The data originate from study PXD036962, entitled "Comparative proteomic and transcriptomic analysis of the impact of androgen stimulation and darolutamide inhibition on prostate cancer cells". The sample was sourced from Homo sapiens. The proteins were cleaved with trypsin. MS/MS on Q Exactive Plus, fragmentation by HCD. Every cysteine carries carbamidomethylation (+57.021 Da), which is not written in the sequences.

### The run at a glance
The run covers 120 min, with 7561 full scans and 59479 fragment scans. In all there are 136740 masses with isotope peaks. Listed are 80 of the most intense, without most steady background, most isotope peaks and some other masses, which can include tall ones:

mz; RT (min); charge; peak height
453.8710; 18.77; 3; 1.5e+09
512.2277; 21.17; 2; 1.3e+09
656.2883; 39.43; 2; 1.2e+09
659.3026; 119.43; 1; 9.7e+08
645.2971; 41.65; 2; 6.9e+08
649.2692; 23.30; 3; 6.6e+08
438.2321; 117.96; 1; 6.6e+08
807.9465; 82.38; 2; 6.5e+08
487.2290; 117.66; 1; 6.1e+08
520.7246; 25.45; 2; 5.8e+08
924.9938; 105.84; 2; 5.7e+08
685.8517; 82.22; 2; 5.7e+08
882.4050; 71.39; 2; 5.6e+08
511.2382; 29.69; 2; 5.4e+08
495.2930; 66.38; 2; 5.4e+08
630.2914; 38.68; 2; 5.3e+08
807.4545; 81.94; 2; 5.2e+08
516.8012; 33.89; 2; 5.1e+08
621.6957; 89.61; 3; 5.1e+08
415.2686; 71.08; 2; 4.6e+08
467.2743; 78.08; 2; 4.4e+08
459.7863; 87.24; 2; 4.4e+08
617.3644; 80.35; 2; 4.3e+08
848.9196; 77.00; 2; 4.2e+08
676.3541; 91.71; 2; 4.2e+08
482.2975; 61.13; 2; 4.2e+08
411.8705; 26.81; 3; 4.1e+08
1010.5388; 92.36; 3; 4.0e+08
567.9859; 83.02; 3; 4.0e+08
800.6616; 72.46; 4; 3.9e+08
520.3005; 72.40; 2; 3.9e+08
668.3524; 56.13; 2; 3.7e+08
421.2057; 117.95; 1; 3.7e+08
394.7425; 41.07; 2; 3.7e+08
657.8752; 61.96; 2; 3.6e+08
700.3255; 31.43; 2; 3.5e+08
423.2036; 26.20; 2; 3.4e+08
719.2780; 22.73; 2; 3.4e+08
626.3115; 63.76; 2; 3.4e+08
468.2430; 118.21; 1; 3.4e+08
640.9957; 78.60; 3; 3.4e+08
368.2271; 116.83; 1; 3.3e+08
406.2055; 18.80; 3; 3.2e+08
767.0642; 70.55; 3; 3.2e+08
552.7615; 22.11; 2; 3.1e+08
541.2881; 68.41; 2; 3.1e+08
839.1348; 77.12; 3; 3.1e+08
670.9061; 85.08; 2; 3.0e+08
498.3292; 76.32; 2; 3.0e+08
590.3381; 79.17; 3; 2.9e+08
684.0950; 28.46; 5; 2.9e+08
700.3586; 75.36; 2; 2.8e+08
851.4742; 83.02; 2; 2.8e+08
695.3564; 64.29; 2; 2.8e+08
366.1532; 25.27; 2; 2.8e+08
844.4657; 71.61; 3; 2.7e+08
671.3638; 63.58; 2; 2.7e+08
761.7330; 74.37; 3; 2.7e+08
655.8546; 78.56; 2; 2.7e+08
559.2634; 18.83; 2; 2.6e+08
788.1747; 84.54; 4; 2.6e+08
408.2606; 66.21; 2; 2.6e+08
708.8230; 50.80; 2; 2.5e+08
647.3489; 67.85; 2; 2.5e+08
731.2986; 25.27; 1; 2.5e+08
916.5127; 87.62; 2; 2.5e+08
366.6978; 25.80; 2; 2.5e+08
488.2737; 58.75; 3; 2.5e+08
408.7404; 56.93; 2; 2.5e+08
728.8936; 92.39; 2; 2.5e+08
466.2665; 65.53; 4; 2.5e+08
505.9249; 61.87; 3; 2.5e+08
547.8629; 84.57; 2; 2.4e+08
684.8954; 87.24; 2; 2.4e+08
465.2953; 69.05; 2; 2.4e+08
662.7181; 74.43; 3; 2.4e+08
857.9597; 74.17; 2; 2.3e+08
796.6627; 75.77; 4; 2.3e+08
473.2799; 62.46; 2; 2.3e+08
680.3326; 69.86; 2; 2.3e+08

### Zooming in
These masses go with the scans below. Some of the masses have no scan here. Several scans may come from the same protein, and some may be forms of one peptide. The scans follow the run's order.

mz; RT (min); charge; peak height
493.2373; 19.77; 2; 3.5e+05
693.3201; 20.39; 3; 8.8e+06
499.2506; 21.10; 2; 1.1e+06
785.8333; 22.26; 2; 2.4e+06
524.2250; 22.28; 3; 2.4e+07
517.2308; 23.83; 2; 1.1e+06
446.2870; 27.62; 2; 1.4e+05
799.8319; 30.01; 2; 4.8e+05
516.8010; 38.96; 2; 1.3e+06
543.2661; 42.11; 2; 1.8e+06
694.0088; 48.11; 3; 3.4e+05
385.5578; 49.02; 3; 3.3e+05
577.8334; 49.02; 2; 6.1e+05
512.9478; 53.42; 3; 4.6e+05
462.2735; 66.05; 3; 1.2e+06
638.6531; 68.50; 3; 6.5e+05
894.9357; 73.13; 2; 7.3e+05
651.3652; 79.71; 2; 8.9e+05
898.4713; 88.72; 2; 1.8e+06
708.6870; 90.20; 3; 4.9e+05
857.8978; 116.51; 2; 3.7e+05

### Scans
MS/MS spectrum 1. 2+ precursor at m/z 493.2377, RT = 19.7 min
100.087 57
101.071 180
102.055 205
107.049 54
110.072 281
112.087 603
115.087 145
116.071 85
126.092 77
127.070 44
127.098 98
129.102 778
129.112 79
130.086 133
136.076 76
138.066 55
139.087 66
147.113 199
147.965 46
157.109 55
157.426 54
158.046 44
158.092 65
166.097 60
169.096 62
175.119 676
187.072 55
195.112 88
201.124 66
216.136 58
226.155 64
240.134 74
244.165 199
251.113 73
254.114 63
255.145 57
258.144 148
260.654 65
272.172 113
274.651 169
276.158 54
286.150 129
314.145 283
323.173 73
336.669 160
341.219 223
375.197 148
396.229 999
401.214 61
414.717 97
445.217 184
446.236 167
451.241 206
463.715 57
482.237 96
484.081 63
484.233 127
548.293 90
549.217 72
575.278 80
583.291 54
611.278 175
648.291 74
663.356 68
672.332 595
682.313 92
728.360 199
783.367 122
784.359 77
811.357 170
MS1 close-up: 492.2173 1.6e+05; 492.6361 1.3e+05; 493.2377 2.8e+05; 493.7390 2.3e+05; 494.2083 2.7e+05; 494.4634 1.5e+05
Interpretation: (+27.99)-ERPAEAER (prob. 75%)
Source protein: Guanine nucleotide exchange factor VAV2 (VAV2, P52735), if the peptide is right
Matched peaks:
| m/z | ion |
|---|---|
| 175.119 | y1 |
| 375.197 | y3 |
| 575.278 | y5 |
| 672.332 | y6 |
| 336.669 | y6++ |
| 414.717 | y7++ |
| 158.046 | b1 |
| 314.145 | b2 |
| 482.237 | b4 |
| 611.278 | b5 |
| 682.313 | b6 |
| 811.357 | b7 |
| 157.109 | y1-H2O |
| 158.092 | y1-NH3 |
| 286.150 | a2 |
| 783.367 | a7 |
| 484.233 | prec-H2O++ |
| 102.055 | E immonium |
| 112.087 | R-NH3 immonium |

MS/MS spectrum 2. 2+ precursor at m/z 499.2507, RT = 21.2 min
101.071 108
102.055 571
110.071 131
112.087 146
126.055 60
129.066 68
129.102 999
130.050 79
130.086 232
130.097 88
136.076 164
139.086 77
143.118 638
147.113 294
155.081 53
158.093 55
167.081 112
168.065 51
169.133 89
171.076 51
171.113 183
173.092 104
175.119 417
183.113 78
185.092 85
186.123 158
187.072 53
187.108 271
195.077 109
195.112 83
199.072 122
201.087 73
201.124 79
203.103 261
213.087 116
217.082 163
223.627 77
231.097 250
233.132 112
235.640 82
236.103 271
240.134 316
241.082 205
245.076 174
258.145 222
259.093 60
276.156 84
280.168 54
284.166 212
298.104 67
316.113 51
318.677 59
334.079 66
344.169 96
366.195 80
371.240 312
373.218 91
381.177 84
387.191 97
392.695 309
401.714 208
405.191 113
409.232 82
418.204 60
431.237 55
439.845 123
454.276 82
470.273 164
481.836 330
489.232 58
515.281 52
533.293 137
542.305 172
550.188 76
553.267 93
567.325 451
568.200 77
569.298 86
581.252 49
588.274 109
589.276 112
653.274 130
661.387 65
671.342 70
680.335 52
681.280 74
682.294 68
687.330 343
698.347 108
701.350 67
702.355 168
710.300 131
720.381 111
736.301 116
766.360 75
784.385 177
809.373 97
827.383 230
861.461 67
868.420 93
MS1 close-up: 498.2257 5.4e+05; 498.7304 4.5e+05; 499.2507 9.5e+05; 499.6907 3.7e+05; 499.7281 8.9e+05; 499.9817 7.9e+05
Interpretation: AVEEDGHLK (prob. 98%)
Source protein: Ubiquitin carboxyl-terminal hydrolase 36 (USP36, Q9P275)
Matched peaks:
| m/z | ion |
|---|---|
| 147.113 | y1 |
| 454.276 | y4 |
| 569.298 | y5 |
| 698.347 | y6 |
| 827.383 | y7 |
| 171.113 | b2 |
| 129.102 | y1-H2O |
| 130.086 | y1-NH3 |
| 680.335 | y6-H2O |
| 809.373 | y7-H2O |
| 405.191 | y7-H2O++ |
| 143.118 | a2 |
| 102.055 | E immonium |
| 110.071 | H immonium |

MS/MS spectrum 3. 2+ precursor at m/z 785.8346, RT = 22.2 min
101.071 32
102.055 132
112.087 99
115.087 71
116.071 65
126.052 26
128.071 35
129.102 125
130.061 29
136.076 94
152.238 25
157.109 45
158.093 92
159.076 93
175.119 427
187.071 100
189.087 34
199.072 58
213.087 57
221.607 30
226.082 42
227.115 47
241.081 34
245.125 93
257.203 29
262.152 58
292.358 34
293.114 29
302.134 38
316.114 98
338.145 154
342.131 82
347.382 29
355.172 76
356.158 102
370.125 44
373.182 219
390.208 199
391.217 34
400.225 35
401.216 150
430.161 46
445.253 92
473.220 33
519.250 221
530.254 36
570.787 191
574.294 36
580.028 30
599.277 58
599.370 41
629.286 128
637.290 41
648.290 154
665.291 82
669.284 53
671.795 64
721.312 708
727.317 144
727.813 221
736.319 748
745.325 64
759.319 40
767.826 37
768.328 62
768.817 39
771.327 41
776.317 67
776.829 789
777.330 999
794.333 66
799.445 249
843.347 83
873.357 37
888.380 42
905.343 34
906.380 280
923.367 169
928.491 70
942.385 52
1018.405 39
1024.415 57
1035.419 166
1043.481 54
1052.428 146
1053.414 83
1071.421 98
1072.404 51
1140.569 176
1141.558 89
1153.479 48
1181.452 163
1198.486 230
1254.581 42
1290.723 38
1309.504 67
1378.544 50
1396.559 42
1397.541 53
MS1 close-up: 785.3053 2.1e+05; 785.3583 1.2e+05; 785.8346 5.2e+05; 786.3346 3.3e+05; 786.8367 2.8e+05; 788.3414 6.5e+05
Interpretation: ESRYEEEEEQSR (prob. 99%)
Source protein: FACT complex subunit SPT16 (SUPT16H, Q9Y5B9)
Matched peaks:
| m/z | ion |
|---|---|
| 175.119 | y1 |
| 262.152 | y2 |
| 390.208 | y3 |
| 519.250 | y4 |
| 648.290 | y5 |
| 777.330 | y6 |
| 906.380 | y7 |
| 1035.419 | y8 |
| 1198.486 | y9 |
| 721.312 | y11++ |
| 373.182 | b3 |
| 665.291 | b5 |
| 794.333 | b6 |
| 923.367 | b7 |
| 1052.428 | b8 |
| 1181.452 | b9 |
| 1309.504 | b10 |
| 1396.559 | b11 |
| 157.109 | y1-H2O |
| 158.093 | y1-NH3 |
| 245.125 | y2-NH3 |
| 759.319 | y6-H2O |
| 888.380 | y7-H2O |
| 1018.405 | y8-NH3 |
| 669.284 | y10-NH3++ |
| 199.072 | b2-H2O |
| 355.172 | b3-H2O |
| 356.158 | b3-NH3 |
| 776.317 | b6-H2O |
| 1378.544 | b11-H2O |
| 102.055 | a1 |
| 189.087 | a2 |
| 637.290 | a5 |
| 1024.415 | a8 |
| 776.829 | prec-H2O++ |
| 293.114 | internal-YE |
| 101.071 | Q immonium |
| 112.087 | R-NH3 immonium |
| 136.076 | Y immonium |
Probably mixed in: DAENPDEPKEGVNR, charge 2, m/z 785.36; its peaks: b2 187.071, b3 316.114, y4 445.253, y5 574.294, y7 799.445, y10 1140.569

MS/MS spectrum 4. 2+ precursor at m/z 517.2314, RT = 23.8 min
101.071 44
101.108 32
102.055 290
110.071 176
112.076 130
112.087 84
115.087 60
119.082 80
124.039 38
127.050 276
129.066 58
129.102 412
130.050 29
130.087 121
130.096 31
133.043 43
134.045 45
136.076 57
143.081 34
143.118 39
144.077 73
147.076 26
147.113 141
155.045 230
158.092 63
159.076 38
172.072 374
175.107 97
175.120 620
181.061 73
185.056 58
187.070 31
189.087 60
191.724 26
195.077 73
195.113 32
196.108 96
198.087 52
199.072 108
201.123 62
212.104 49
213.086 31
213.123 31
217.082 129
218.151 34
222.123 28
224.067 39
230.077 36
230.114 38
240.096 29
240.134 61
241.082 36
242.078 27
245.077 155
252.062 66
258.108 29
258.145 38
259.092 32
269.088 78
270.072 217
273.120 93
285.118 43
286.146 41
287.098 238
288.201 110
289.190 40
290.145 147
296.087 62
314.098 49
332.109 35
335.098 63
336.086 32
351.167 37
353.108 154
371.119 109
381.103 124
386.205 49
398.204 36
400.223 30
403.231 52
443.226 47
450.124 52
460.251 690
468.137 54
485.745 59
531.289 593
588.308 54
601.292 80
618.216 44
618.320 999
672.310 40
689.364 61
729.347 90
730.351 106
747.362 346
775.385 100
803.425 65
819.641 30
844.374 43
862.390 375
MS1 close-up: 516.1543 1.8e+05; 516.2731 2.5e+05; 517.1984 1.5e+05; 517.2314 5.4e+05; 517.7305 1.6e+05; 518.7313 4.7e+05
Interpretation: GNDESAGLDR (prob. 99%)
Source protein: Ubiquitin carboxyl-terminal hydrolase 36 (USP36, Q9P275)
Matched peaks:
| m/z | ion |
|---|---|
| 175.120 | y1 |
| 290.145 | y2 |
| 403.231 | y3 |
| 460.251 | y4 |
| 531.289 | y5 |
| 618.320 | y6 |
| 747.362 | y7 |
| 862.390 | y8 |
| 172.072 | b2 |
| 287.098 | b3 |
| 158.092 | y1-NH3 |
| 273.120 | y2-NH3 |
| 386.205 | y3-NH3 |
| 443.226 | y4-NH3 |
| 601.292 | y6-NH3 |
| 729.347 | y7-H2O |
| 844.374 | y8-H2O |
| 155.045 | b2-NH3 |
| 269.088 | b3-H2O |
| 270.072 | b3-NH3 |
| 144.077 | a2 |
| 101.071 | internal-AG-CO |
| 129.066 | internal-AG |
| 159.076 | internal-SA |
| 189.087 | internal-ES-CO |
| 199.072 | internal-ES-H2O |
| 217.082 | internal-ES |
| 230.077 | internal-ND |
| 245.077 | internal-DE |
| 314.098 | internal-DES-H2O |
| 332.109 | internal-DES |
| 102.055 | E immonium |
| 112.087 | R-NH3 immonium |

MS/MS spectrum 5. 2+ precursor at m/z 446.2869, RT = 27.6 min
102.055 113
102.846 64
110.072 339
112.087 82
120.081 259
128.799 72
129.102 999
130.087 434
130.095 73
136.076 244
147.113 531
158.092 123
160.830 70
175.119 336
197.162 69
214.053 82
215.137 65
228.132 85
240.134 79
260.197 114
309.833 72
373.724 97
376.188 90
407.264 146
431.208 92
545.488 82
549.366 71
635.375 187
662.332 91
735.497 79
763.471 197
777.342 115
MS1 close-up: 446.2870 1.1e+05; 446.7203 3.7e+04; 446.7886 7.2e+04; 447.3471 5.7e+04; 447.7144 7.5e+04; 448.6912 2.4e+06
Interpretation: KKVEFLK (prob. 99%)
Source protein: FACT complex subunit SPT16 (SUPT16H, Q9Y5B9)
Matched peaks:
| m/z | ion |
|---|---|
| 147.113 | y1 |
| 260.197 | y2 |
| 407.264 | y3 |
| 635.375 | y5 |
| 763.471 | y6 |
| 129.102 | y1-H2O |
| 130.087 | y1-NH3 |
| 373.724 | y6-NH3++ |
| 376.188 | internal-VEF |
| 102.055 | E immonium |
| 120.081 | F immonium |

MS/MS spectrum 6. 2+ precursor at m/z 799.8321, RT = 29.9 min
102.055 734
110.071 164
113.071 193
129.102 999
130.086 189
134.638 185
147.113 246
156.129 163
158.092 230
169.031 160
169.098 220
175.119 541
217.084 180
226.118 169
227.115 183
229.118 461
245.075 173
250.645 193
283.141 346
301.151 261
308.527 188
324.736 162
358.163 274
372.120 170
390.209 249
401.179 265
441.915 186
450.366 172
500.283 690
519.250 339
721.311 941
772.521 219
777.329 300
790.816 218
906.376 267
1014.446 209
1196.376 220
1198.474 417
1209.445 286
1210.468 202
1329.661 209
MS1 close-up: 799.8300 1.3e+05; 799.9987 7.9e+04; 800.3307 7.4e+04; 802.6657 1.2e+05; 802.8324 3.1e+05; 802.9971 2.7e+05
Compared with scan 3, this peptide measures about 27.99 Da heavier. Shared peaks include scan 3's y1, y3, y4, y6, y7, y9 and y11++. Moved by the same mass: scan 3's b3 to 401.179, b9 to 1209.445.
Interpretation: (+27.99)-ESRYEEEEEQSR (prob. 80%)
Source protein: FACT complex subunit SPT16 (SUPT16H, Q9Y5B9), if the peptide is right
Matched peaks:
| m/z | ion |
|---|---|
| 175.119 | y1 |
| 390.209 | y3 |
| 519.250 | y4 |
| 777.329 | y6 |
| 906.376 | y7 |
| 1198.474 | y9 |
| 721.311 | y11++ |
| 245.075 | b2 |
| 401.179 | b3 |
| 1209.445 | b9 |
| 158.092 | y1-NH3 |
| 217.084 | a2 |
| 790.816 | prec-H2O++ |
| 102.055 | E immonium |

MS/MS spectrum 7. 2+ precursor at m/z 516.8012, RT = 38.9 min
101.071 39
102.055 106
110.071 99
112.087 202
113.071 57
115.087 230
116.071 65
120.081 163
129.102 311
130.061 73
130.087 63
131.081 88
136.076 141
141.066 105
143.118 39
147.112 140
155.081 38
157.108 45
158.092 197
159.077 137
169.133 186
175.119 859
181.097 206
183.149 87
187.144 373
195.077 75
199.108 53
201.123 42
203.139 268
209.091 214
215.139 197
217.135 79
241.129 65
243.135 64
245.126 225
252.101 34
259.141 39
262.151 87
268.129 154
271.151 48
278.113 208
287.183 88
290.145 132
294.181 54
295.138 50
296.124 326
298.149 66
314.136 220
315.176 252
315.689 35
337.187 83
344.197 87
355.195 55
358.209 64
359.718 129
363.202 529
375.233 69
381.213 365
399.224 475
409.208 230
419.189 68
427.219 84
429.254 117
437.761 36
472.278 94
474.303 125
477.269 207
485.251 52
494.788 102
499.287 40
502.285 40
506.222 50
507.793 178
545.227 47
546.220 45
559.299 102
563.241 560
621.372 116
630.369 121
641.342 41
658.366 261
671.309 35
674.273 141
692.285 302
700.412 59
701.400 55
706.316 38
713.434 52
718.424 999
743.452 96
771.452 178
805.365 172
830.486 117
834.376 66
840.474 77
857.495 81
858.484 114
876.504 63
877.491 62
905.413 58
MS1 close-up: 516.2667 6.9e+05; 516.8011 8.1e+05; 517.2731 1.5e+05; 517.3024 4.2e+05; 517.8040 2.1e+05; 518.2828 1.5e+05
Interpretation: GTRPFVISR (prob. 99%)
Source protein: Lysosomal alpha-glucosidase (GAA, P10253)
Matched peaks:
| m/z | ion |
|---|---|
| 175.119 | y1 |
| 262.151 | y2 |
| 375.233 | y3 |
| 474.303 | y4 |
| 621.372 | y5 |
| 718.424 | y6 |
| 359.718 | y6++ |
| 159.077 | b2 |
| 315.176 | b3 |
| 559.299 | b5 |
| 658.366 | b6 |
| 771.452 | b7 |
| 858.484 | b8 |
| 157.108 | y1-H2O |
| 158.092 | y1-NH3 |
| 245.126 | y2-NH3 |
| 358.209 | y3-NH3 |
| 700.412 | y6-H2O |
| 701.400 | y6-NH3 |
| 857.495 | y7-NH3 |
| 429.254 | y7-NH3++ |
| 141.066 | b2-H2O |
| 298.149 | b3-NH3 |
| 271.151 | b5-H2O++ |
| 641.342 | b6-NH3 |
| 840.474 | b8-H2O |
| 131.081 | a2 |
| 287.183 | a3 |
| 630.369 | a6 |
| 743.452 | a7 |
| 830.486 | a8 |
| 507.793 | prec-H2O++ |
| 344.197 | internal-PFV |
| 112.087 | R-NH3 immonium |
| 120.081 | F immonium |

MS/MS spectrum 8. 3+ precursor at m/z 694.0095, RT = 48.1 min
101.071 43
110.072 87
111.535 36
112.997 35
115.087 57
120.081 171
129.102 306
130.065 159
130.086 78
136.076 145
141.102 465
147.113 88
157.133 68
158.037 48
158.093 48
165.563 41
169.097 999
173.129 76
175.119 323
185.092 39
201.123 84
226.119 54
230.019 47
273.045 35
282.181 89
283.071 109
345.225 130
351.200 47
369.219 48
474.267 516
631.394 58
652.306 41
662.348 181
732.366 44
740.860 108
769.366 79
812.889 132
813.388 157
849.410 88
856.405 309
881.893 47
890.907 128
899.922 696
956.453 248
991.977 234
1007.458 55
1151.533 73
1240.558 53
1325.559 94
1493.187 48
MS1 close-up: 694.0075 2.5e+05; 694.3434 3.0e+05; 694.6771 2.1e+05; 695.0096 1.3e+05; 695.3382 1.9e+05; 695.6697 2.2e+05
Interpretation: PAISSSGPAGSYRPYDEGLR (prob. 99%)
Source protein: Lysosomal alpha-glucosidase (GAA, P10253)
Matched peaks:
| m/z | ion |
|---|---|
| 175.119 | y1 |
| 345.225 | y3 |
| 474.267 | y4 |
| 849.410 | y7 |
| 740.860 | y13++ |
| 769.366 | y14++ |
| 812.889 | y15++ |
| 856.405 | y16++ |
| 899.922 | y17++ |
| 956.453 | y18++ |
| 991.977 | y19++ |
| 169.097 | b2 |
| 282.181 | b3 |
| 158.093 | y1-NH3 |
| 890.907 | y17-H2O++ |
| 351.200 | b4-H2O |
| 141.102 | a2 |
| 173.129 | internal-IS-CO |
| 201.123 | internal-IS |
| 226.119 | internal-GPA |
| 136.076 | Y immonium |
| 813.388 | y15++ 13C |

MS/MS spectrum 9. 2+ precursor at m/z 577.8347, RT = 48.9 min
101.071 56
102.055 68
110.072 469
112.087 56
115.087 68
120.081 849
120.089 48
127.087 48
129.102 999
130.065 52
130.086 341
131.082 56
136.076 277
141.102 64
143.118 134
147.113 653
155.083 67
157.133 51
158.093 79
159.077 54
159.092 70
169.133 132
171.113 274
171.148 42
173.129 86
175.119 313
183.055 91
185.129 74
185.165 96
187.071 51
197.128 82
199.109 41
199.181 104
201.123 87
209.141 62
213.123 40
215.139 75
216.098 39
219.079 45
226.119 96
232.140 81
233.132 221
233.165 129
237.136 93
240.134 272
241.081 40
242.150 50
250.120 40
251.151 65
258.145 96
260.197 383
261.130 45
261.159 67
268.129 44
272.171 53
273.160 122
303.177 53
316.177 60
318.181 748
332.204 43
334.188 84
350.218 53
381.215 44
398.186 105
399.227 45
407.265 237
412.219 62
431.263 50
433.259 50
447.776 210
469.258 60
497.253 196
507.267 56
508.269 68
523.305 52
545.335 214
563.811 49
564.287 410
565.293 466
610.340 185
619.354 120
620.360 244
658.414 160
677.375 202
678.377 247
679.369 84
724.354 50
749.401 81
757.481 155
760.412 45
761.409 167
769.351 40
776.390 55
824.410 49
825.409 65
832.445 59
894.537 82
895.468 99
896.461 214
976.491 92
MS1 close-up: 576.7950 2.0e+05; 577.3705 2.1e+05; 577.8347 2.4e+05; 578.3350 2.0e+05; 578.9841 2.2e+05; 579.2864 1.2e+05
Interpretation: M(+15.99)LHVLPSTIK (prob. 99%)
Source protein: Probable RNA-binding protein 19 (RBM19, Q9Y4C8)
Matched peaks:
| m/z | ion |
|---|---|
| 147.113 | y1 |
| 260.197 | y2 |
| 545.335 | y5 |
| 658.414 | y6 |
| 757.481 | y7 |
| 894.537 | y8 |
| 447.776 | y8++ |
| 261.130 | b2 |
| 398.186 | b3 |
| 497.253 | b4 |
| 610.340 | b5 |
| 895.468 | b8 |
| 129.102 | y1-H2O |
| 130.086 | y1-NH3 |
| 197.128 | b2-CH4SO |
| 334.188 | b3-CH4SO |
| 433.259 | b4-CH4SO |
| 233.132 | a2 |
| 469.258 | a4 |
| 350.218 | internal-LHV |
| 399.227 | internal-LPST |
| 110.072 | H immonium |
Probably mixed in: LGSAM(+15.99)IGGFAGR, charge 2, m/z 576.80; its peaks: b2 171.113, y1 175.119, y2 232.140, b3 258.145, y3 303.177, y5 507.267, y6 564.287, y7 677.375, y8 824.410

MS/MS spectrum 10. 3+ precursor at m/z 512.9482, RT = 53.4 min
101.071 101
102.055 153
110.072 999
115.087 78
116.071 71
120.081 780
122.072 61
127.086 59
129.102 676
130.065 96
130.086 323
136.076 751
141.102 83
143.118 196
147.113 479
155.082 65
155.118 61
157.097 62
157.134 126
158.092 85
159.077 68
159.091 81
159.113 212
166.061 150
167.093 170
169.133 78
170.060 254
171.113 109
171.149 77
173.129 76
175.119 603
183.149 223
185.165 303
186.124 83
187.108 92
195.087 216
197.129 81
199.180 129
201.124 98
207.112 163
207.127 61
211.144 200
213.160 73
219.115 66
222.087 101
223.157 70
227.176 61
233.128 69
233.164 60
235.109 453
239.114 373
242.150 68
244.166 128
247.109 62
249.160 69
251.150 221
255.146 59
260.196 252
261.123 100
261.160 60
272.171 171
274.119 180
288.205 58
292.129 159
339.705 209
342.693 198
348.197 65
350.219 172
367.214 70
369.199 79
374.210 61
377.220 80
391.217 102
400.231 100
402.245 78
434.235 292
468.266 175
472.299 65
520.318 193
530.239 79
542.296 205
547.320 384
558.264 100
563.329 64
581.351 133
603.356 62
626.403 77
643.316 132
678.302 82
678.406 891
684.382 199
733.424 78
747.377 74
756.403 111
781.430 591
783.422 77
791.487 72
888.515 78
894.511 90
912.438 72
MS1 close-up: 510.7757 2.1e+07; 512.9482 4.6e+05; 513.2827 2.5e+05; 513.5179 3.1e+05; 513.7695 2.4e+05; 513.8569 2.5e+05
Interpretation: THGSFILPHISTAR (prob. 99%)
Source protein: Cytosolic iron-sulfur assembly component 3 (CIAO3, Q9H6Q4)
Matched peaks:
| m/z | ion |
|---|---|
| 175.119 | y1 |
| 434.235 | y4 |
| 547.320 | y5 |
| 684.382 | y6 |
| 342.693 | y6++ |
| 781.430 | y7 |
| 391.217 | y7++ |
| 894.511 | y8 |
| 239.114 | b2 |
| 530.239 | b5 |
| 643.316 | b6 |
| 756.403 | b7 |
| 158.092 | y1-NH3 |
| 274.119 | internal-GSF-H2O |
| 292.129 | internal-GSF |
| 110.072 | H immonium |
| 120.081 | F immonium |
Probably mixed in: YALPLVGHR, charge 2, m/z 513.30; its peaks: b2 235.109, y3 369.199, y4 468.266, y5 581.351, y6 678.406, y7 791.487

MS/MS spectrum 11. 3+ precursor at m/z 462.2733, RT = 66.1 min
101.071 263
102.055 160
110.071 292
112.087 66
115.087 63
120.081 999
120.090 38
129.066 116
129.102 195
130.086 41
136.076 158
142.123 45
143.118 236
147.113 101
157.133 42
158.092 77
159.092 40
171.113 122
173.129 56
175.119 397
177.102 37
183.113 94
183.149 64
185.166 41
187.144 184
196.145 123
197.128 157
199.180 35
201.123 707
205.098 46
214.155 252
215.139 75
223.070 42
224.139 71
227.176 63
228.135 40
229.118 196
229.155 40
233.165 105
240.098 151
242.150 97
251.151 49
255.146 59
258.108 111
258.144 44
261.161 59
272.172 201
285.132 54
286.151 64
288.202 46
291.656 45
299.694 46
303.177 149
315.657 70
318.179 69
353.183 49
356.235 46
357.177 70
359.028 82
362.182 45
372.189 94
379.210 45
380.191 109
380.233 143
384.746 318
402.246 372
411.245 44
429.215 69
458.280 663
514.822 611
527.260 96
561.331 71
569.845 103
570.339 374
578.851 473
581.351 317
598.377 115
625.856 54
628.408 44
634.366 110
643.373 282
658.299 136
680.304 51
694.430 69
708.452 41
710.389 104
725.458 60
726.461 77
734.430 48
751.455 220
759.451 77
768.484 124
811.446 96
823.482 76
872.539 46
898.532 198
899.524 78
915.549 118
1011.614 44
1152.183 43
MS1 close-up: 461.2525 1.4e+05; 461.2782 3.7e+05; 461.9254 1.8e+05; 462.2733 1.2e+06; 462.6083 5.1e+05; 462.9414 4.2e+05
Interpretation: VEQLFGLGLRPR (prob. 99%)
Source protein: Activated CDC42 kinase 1 (TNK2, Q07912)
Matched peaks:
| m/z | ion |
|---|---|
| 175.119 | y1 |
| 272.172 | y2 |
| 598.377 | y5 |
| 299.694 | y5++ |
| 356.235 | y6++ |
| 768.484 | y7 |
| 384.746 | y7++ |
| 915.549 | y8 |
| 458.280 | y8++ |
| 514.822 | y9++ |
| 578.851 | y10++ |
| 643.373 | y11++ |
| 229.118 | b2 |
| 357.177 | b3 |
| 158.092 | y1-NH3 |
| 255.146 | y2-NH3 |
| 411.245 | y3-NH3 |
| 581.351 | y5-NH3 |
| 694.430 | y6-NH3 |
| 751.455 | y7-NH3 |
| 898.532 | y8-NH3 |
| 1011.614 | y9-NH3 |
| 570.339 | y10-NH3++ |
| 634.366 | y11-H2O++ |
| 201.123 | a2 |
| 143.118 | internal-GL-CO |
| 171.113 | internal-GL |
| 177.102 | internal-FG-CO |
| 205.098 | internal-FG |
| 214.155 | internal-QL-CO |
| 228.135 | internal-GLG |
| 233.165 | internal-LF-CO |
| 240.098 | internal-EQ-H2O |
| 242.150 | internal-QL |
| 258.108 | internal-EQ |
| 261.161 | internal-LF |
| 318.179 | internal-LFG |
| 101.071 | Q immonium |
| 102.055 | E immonium |
| 112.087 | R-NH3 immonium |
| 120.081 | F immonium |
Probably mixed in: IEHFMPLLVQR, charge 3, m/z 461.59; its peaks: y2 303.177, b3 380.191, y3 402.246, b4 527.260, b5 658.299

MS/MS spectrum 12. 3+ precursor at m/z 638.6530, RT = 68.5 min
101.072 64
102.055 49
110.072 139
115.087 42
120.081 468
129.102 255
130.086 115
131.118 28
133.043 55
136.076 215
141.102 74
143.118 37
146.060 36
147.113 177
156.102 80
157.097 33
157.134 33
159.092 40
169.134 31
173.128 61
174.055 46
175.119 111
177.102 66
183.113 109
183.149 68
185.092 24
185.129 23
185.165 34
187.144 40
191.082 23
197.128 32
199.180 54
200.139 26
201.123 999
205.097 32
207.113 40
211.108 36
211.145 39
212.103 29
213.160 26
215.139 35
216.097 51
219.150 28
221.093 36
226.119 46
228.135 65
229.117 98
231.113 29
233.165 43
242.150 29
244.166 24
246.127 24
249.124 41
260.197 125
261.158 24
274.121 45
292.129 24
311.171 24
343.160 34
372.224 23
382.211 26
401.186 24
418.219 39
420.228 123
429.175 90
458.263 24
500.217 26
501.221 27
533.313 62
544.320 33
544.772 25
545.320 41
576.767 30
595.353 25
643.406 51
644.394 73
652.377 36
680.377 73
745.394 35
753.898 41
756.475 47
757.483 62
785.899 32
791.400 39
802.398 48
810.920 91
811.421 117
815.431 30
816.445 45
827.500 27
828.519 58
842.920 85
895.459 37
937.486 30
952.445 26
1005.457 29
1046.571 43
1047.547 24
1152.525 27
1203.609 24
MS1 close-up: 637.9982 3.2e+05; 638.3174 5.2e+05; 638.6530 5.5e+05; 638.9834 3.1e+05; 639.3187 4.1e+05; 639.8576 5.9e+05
Interpretation: DINFRPQM(+15.99)SQFLCLK at M+1 (prob. 99%)
Source protein: Guanine nucleotide exchange factor VAV2 (VAV2, P52735)
Matched peaks:
| m/z | ion |
|---|---|
| 147.113 | y1 |
| 260.197 | y2 |
| 420.228 | y3 |
| 533.313 | y4 |
| 680.377 | y5 |
| 895.459 | y7 |
| 785.899 | y12++ |
| 842.920 | y13++ |
| 229.117 | b2 |
| 343.160 | b3 |
| 129.102 | y1-H2O |
| 130.086 | y1-NH3 |
| 791.400 | y6-NH3 |
| 753.898 | y12-CH4SO++ |
| 810.920 | y13-CH4SO++ |
| 211.108 | b2-H2O |
| 501.221 | b8-NH3++ |
| 201.123 | a2 |
| 418.219 | internal-NFR |
| 101.072 | Q immonium |
| 120.081 | F immonium |
| 133.043 | C(cam) immonium |
| 811.421 | y13-CH4SO++ 13C |

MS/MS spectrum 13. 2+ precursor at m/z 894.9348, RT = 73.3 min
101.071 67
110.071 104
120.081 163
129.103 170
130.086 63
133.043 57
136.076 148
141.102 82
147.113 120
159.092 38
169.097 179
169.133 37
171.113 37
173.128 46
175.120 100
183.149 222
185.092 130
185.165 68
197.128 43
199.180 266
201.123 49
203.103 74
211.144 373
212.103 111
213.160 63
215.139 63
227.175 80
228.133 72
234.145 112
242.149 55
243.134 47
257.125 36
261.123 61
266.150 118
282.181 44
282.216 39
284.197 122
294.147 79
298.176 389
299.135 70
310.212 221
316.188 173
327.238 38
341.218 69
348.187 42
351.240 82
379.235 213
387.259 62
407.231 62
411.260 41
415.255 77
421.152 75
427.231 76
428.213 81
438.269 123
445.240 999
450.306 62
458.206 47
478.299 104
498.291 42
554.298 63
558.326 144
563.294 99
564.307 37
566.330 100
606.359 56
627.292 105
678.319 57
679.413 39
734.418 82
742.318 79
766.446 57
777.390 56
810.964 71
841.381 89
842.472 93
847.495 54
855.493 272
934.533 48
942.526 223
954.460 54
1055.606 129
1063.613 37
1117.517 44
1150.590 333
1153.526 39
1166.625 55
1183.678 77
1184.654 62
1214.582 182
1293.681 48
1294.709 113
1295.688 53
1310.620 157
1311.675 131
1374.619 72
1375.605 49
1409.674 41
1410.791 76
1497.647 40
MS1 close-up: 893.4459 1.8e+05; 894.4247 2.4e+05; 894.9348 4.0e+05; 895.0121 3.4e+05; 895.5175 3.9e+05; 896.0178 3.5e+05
Interpretation: TTLVCPYLVDTGM(+15.99)FR (prob. 99%)
Source protein: Retinol dehydrogenase 10 (RDH10, Q8IZV5)
Matched peaks:
| m/z | ion |
|---|---|
| 175.120 | y1 |
| 627.292 | y5 |
| 742.318 | y6 |
| 841.381 | y7 |
| 954.460 | y8 |
| 1117.517 | y9 |
| 1214.582 | y10 |
| 1374.619 | y11 |
| 203.103 | b2 |
| 316.188 | b3 |
| 415.255 | b4 |
| 563.294 | y5-CH4SO |
| 678.319 | y6-CH4SO |
| 777.390 | y7-CH4SO |
| 1150.590 | y10-CH4SO |
| 1310.620 | y11-CH4SO |
| 185.092 | b2-H2O |
| 298.176 | b3-H2O |
| 387.259 | a4 |
| 120.081 | F immonium |
| 133.043 | C(cam) immonium |
| 136.076 | Y immonium |

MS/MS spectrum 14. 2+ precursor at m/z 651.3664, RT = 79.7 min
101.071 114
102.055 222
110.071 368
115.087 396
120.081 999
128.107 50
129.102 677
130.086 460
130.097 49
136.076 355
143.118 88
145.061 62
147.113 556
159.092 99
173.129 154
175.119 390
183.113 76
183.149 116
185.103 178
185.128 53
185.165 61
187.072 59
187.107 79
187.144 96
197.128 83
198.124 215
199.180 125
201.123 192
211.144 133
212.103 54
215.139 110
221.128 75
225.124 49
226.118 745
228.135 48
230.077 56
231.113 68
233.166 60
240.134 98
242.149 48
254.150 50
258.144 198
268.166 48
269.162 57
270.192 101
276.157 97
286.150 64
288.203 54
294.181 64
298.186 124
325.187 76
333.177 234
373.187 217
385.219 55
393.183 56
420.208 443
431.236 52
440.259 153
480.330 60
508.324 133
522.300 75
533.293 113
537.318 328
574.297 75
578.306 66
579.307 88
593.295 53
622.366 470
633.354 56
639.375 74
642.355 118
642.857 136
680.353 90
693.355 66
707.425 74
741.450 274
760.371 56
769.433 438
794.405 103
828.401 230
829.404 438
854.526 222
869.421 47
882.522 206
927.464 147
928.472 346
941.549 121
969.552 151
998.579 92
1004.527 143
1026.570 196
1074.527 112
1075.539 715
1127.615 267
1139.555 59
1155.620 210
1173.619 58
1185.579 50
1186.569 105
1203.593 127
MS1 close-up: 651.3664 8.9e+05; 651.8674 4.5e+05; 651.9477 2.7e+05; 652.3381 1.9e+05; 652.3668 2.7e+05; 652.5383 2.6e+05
Interpretation: (+27.99)-RLPLNFLSGEK (prob. 85%)
Source protein: N-alpha-acetyltransferase 15, NatA auxiliary subunit (NAA15, Q9BXJ9)
Matched peaks:
| m/z | ion |
|---|---|
| 147.113 | y1 |
| 276.157 | y2 |
| 333.177 | y3 |
| 420.208 | y4 |
| 533.293 | y5 |
| 680.353 | y6 |
| 794.405 | y7 |
| 1004.527 | y9 |
| 185.103 | b1 |
| 298.186 | b2 |
| 508.324 | b4 |
| 622.366 | b5 |
| 769.433 | b6 |
| 385.219 | b6++ |
| 882.522 | b7 |
| 969.552 | b8 |
| 1026.570 | b9 |
| 1155.620 | b10 |
| 578.306 | b10++ |
| 129.102 | y1-H2O |
| 130.086 | y1-NH3 |
| 258.144 | y2-H2O |
| 270.192 | a2 |
| 480.330 | a4 |
| 854.526 | a7 |
| 941.549 | a8 |
| 998.579 | a9 |
| 1127.615 | a10 |
| 642.355 | prec-H2O++ |
| 642.857 | prec-NH3++ |
| 325.187 | internal-PLN |
| 102.055 | E immonium |
| 120.081 | F immonium |

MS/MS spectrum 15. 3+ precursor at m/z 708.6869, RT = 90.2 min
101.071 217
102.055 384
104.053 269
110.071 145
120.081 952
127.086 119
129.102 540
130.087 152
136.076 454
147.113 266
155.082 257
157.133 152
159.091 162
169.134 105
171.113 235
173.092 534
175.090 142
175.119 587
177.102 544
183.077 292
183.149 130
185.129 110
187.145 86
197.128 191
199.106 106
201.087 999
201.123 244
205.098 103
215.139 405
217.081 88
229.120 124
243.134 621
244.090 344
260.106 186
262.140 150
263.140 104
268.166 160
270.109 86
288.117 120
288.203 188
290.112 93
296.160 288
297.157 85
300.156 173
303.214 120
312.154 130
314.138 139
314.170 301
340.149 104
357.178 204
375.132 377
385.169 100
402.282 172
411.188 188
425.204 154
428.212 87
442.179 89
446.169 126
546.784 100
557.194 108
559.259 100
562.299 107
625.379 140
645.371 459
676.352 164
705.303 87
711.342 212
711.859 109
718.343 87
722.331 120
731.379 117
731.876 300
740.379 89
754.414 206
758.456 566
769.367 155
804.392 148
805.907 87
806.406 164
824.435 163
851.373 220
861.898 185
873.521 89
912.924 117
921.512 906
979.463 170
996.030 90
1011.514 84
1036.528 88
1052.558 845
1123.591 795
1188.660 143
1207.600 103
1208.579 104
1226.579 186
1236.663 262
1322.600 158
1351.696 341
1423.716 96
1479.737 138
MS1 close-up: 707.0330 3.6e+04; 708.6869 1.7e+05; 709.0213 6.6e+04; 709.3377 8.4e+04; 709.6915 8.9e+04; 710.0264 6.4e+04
Interpretation: EALEAMQDLAMYINEVKR (prob. 99%)
Source protein: Guanine nucleotide exchange factor VAV2 (VAV2, P52735)
Matched peaks:
| m/z | ion |
|---|---|
| 175.119 | y1 |
| 303.214 | y2 |
| 402.282 | y3 |
| 645.371 | y5 |
| 758.456 | y6 |
| 921.512 | y7 |
| 1052.558 | y8 |
| 1123.591 | y9 |
| 562.299 | y9++ |
| 1236.663 | y10 |
| 1351.696 | y11 |
| 676.352 | y11++ |
| 1479.737 | y12 |
| 740.379 | y12++ |
| 805.907 | y13++ |
| 201.087 | b2 |
| 314.170 | b3 |
| 731.379 | y12-H2O++ |
| 731.876 | y12-NH3++ |
| 183.077 | b2-H2O |
| 296.160 | b3-H2O |
| 425.204 | b4-H2O |
| 102.055 | a1 |
| 173.092 | a2 |
| 157.133 | internal-AL-CO |
| 185.129 | internal-AL |
| 201.123 | internal-DL-CO |
| 215.139 | internal-LE-CO |
| 229.120 | internal-DL |
| 243.134 | internal-LE |
| 244.090 | internal-QD |
| 260.106 | internal-MQ |
| 300.156 | internal-DLA |
| 357.178 | internal-QDL |
| 375.132 | internal-MQD |
| 428.212 | internal-QDLA |
| 446.169 | internal-AMQD |
| 101.071 | Q immonium |
| 104.053 | M immonium |
| 136.076 | Y immonium |
| 806.406 | y13++ 13C |

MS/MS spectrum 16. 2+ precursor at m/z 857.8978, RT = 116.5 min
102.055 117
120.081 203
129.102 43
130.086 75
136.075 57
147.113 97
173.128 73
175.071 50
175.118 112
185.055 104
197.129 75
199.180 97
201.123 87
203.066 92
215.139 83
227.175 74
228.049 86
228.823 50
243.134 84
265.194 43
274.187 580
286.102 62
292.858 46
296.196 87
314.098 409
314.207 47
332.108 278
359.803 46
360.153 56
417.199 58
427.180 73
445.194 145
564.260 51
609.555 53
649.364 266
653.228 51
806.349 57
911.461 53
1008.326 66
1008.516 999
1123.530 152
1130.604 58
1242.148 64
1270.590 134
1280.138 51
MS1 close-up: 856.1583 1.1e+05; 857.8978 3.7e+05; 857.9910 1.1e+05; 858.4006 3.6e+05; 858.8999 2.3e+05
Interpretation: N(+0.98)SELFDPFDLFDVR (prob. 98%)
Source protein: Guanine nucleotide exchange factor VAV2 (VAV2, P52735)
Matched peaks:
| m/z | ion |
|---|---|
| 175.118 | y1 |
| 274.187 | y2 |
| 649.364 | y5 |
| 911.461 | y7 |
| 1008.516 | y8 |
| 1123.530 | y9 |
| 1270.590 | y10 |
| 203.066 | b2 |
| 332.108 | b3 |
| 445.194 | b4 |
| 185.055 | b2-H2O |
| 314.098 | b3-H2O |
| 427.180 | b4-H2O |
| 175.071 | a2 |
| 417.199 | a4 |
| 215.139 | internal-EL-CO |
| 243.134 | internal-EL |
| 360.153 | internal-FDP |
| 102.055 | E immonium |
| 120.081 | F immonium |

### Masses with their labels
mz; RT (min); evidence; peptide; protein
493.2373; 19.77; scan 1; (+27.99)-ERPAEAER (uncertain); VAV2, if the peptide is right
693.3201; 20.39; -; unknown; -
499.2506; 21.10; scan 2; AVEEDGHLK; USP36
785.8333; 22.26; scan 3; ESRYEEEEEQSR; SUPT16H
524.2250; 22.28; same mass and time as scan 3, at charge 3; ESRYEEEEEQSR; SUPT16H
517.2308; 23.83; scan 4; GNDESAGLDR; USP36
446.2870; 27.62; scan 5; KKVEFLK; SUPT16H
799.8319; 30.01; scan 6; (+27.99)-ESRYEEEEEQSR (uncertain); SUPT16H, if the peptide is right
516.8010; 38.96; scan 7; GTRPFVISR; GAA
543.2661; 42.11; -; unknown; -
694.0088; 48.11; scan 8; PAISSSGPAGSYRPYDEGLR; GAA
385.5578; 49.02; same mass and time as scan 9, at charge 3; M(+15.99)LHVLPSTIK; RBM19
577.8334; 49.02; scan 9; M(+15.99)LHVLPSTIK; RBM19
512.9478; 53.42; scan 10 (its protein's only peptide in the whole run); THGSFILPHISTAR; CIAO3 (rests on one peptide)
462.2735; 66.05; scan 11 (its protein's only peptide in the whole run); VEQLFGLGLRPR; TNK2 (rests on one peptide)
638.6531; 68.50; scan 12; DINFRPQM(+15.99)SQFLCLK at M+1; VAV2
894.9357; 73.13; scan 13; TTLVCPYLVDTGM(+15.99)FR; RDH10
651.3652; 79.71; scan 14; (+27.99)-RLPLNFLSGEK; NAA15
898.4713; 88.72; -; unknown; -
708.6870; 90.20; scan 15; EALEAMQDLAMYINEVKR; VAV2
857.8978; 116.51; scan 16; N(+0.98)SELFDPFDLFDVR; VAV2

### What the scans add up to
- Scans 2 and 4: 2 peptides of Ubiquitin carboxyl-terminal hydrolase 36 (USP36, Q9P275). These scans cover residues 598-607 and 968-976 of its 1123 residues.
- Scans 3 and 5: 2 peptides of FACT complex subunit SPT16 (SUPT16H, Q9Y5B9). These scans cover residues 80-86 and 1003-1014 of its 1047 residues. Scan 6 may belong here too.
- Scans 7 and 8: 2 peptides of Lysosomal alpha-glucosidase (GAA, P10253). These scans cover residues 444-463 and 592-600 of its 952 residues.
- Scans 12, 15 and 16: 3 peptides of Guanine nucleotide exchange factor VAV2 (VAV2, P52735). These scans cover residues 59-73, 90-103 and 361-378 of its 878 residues. Scan 1 may belong here too.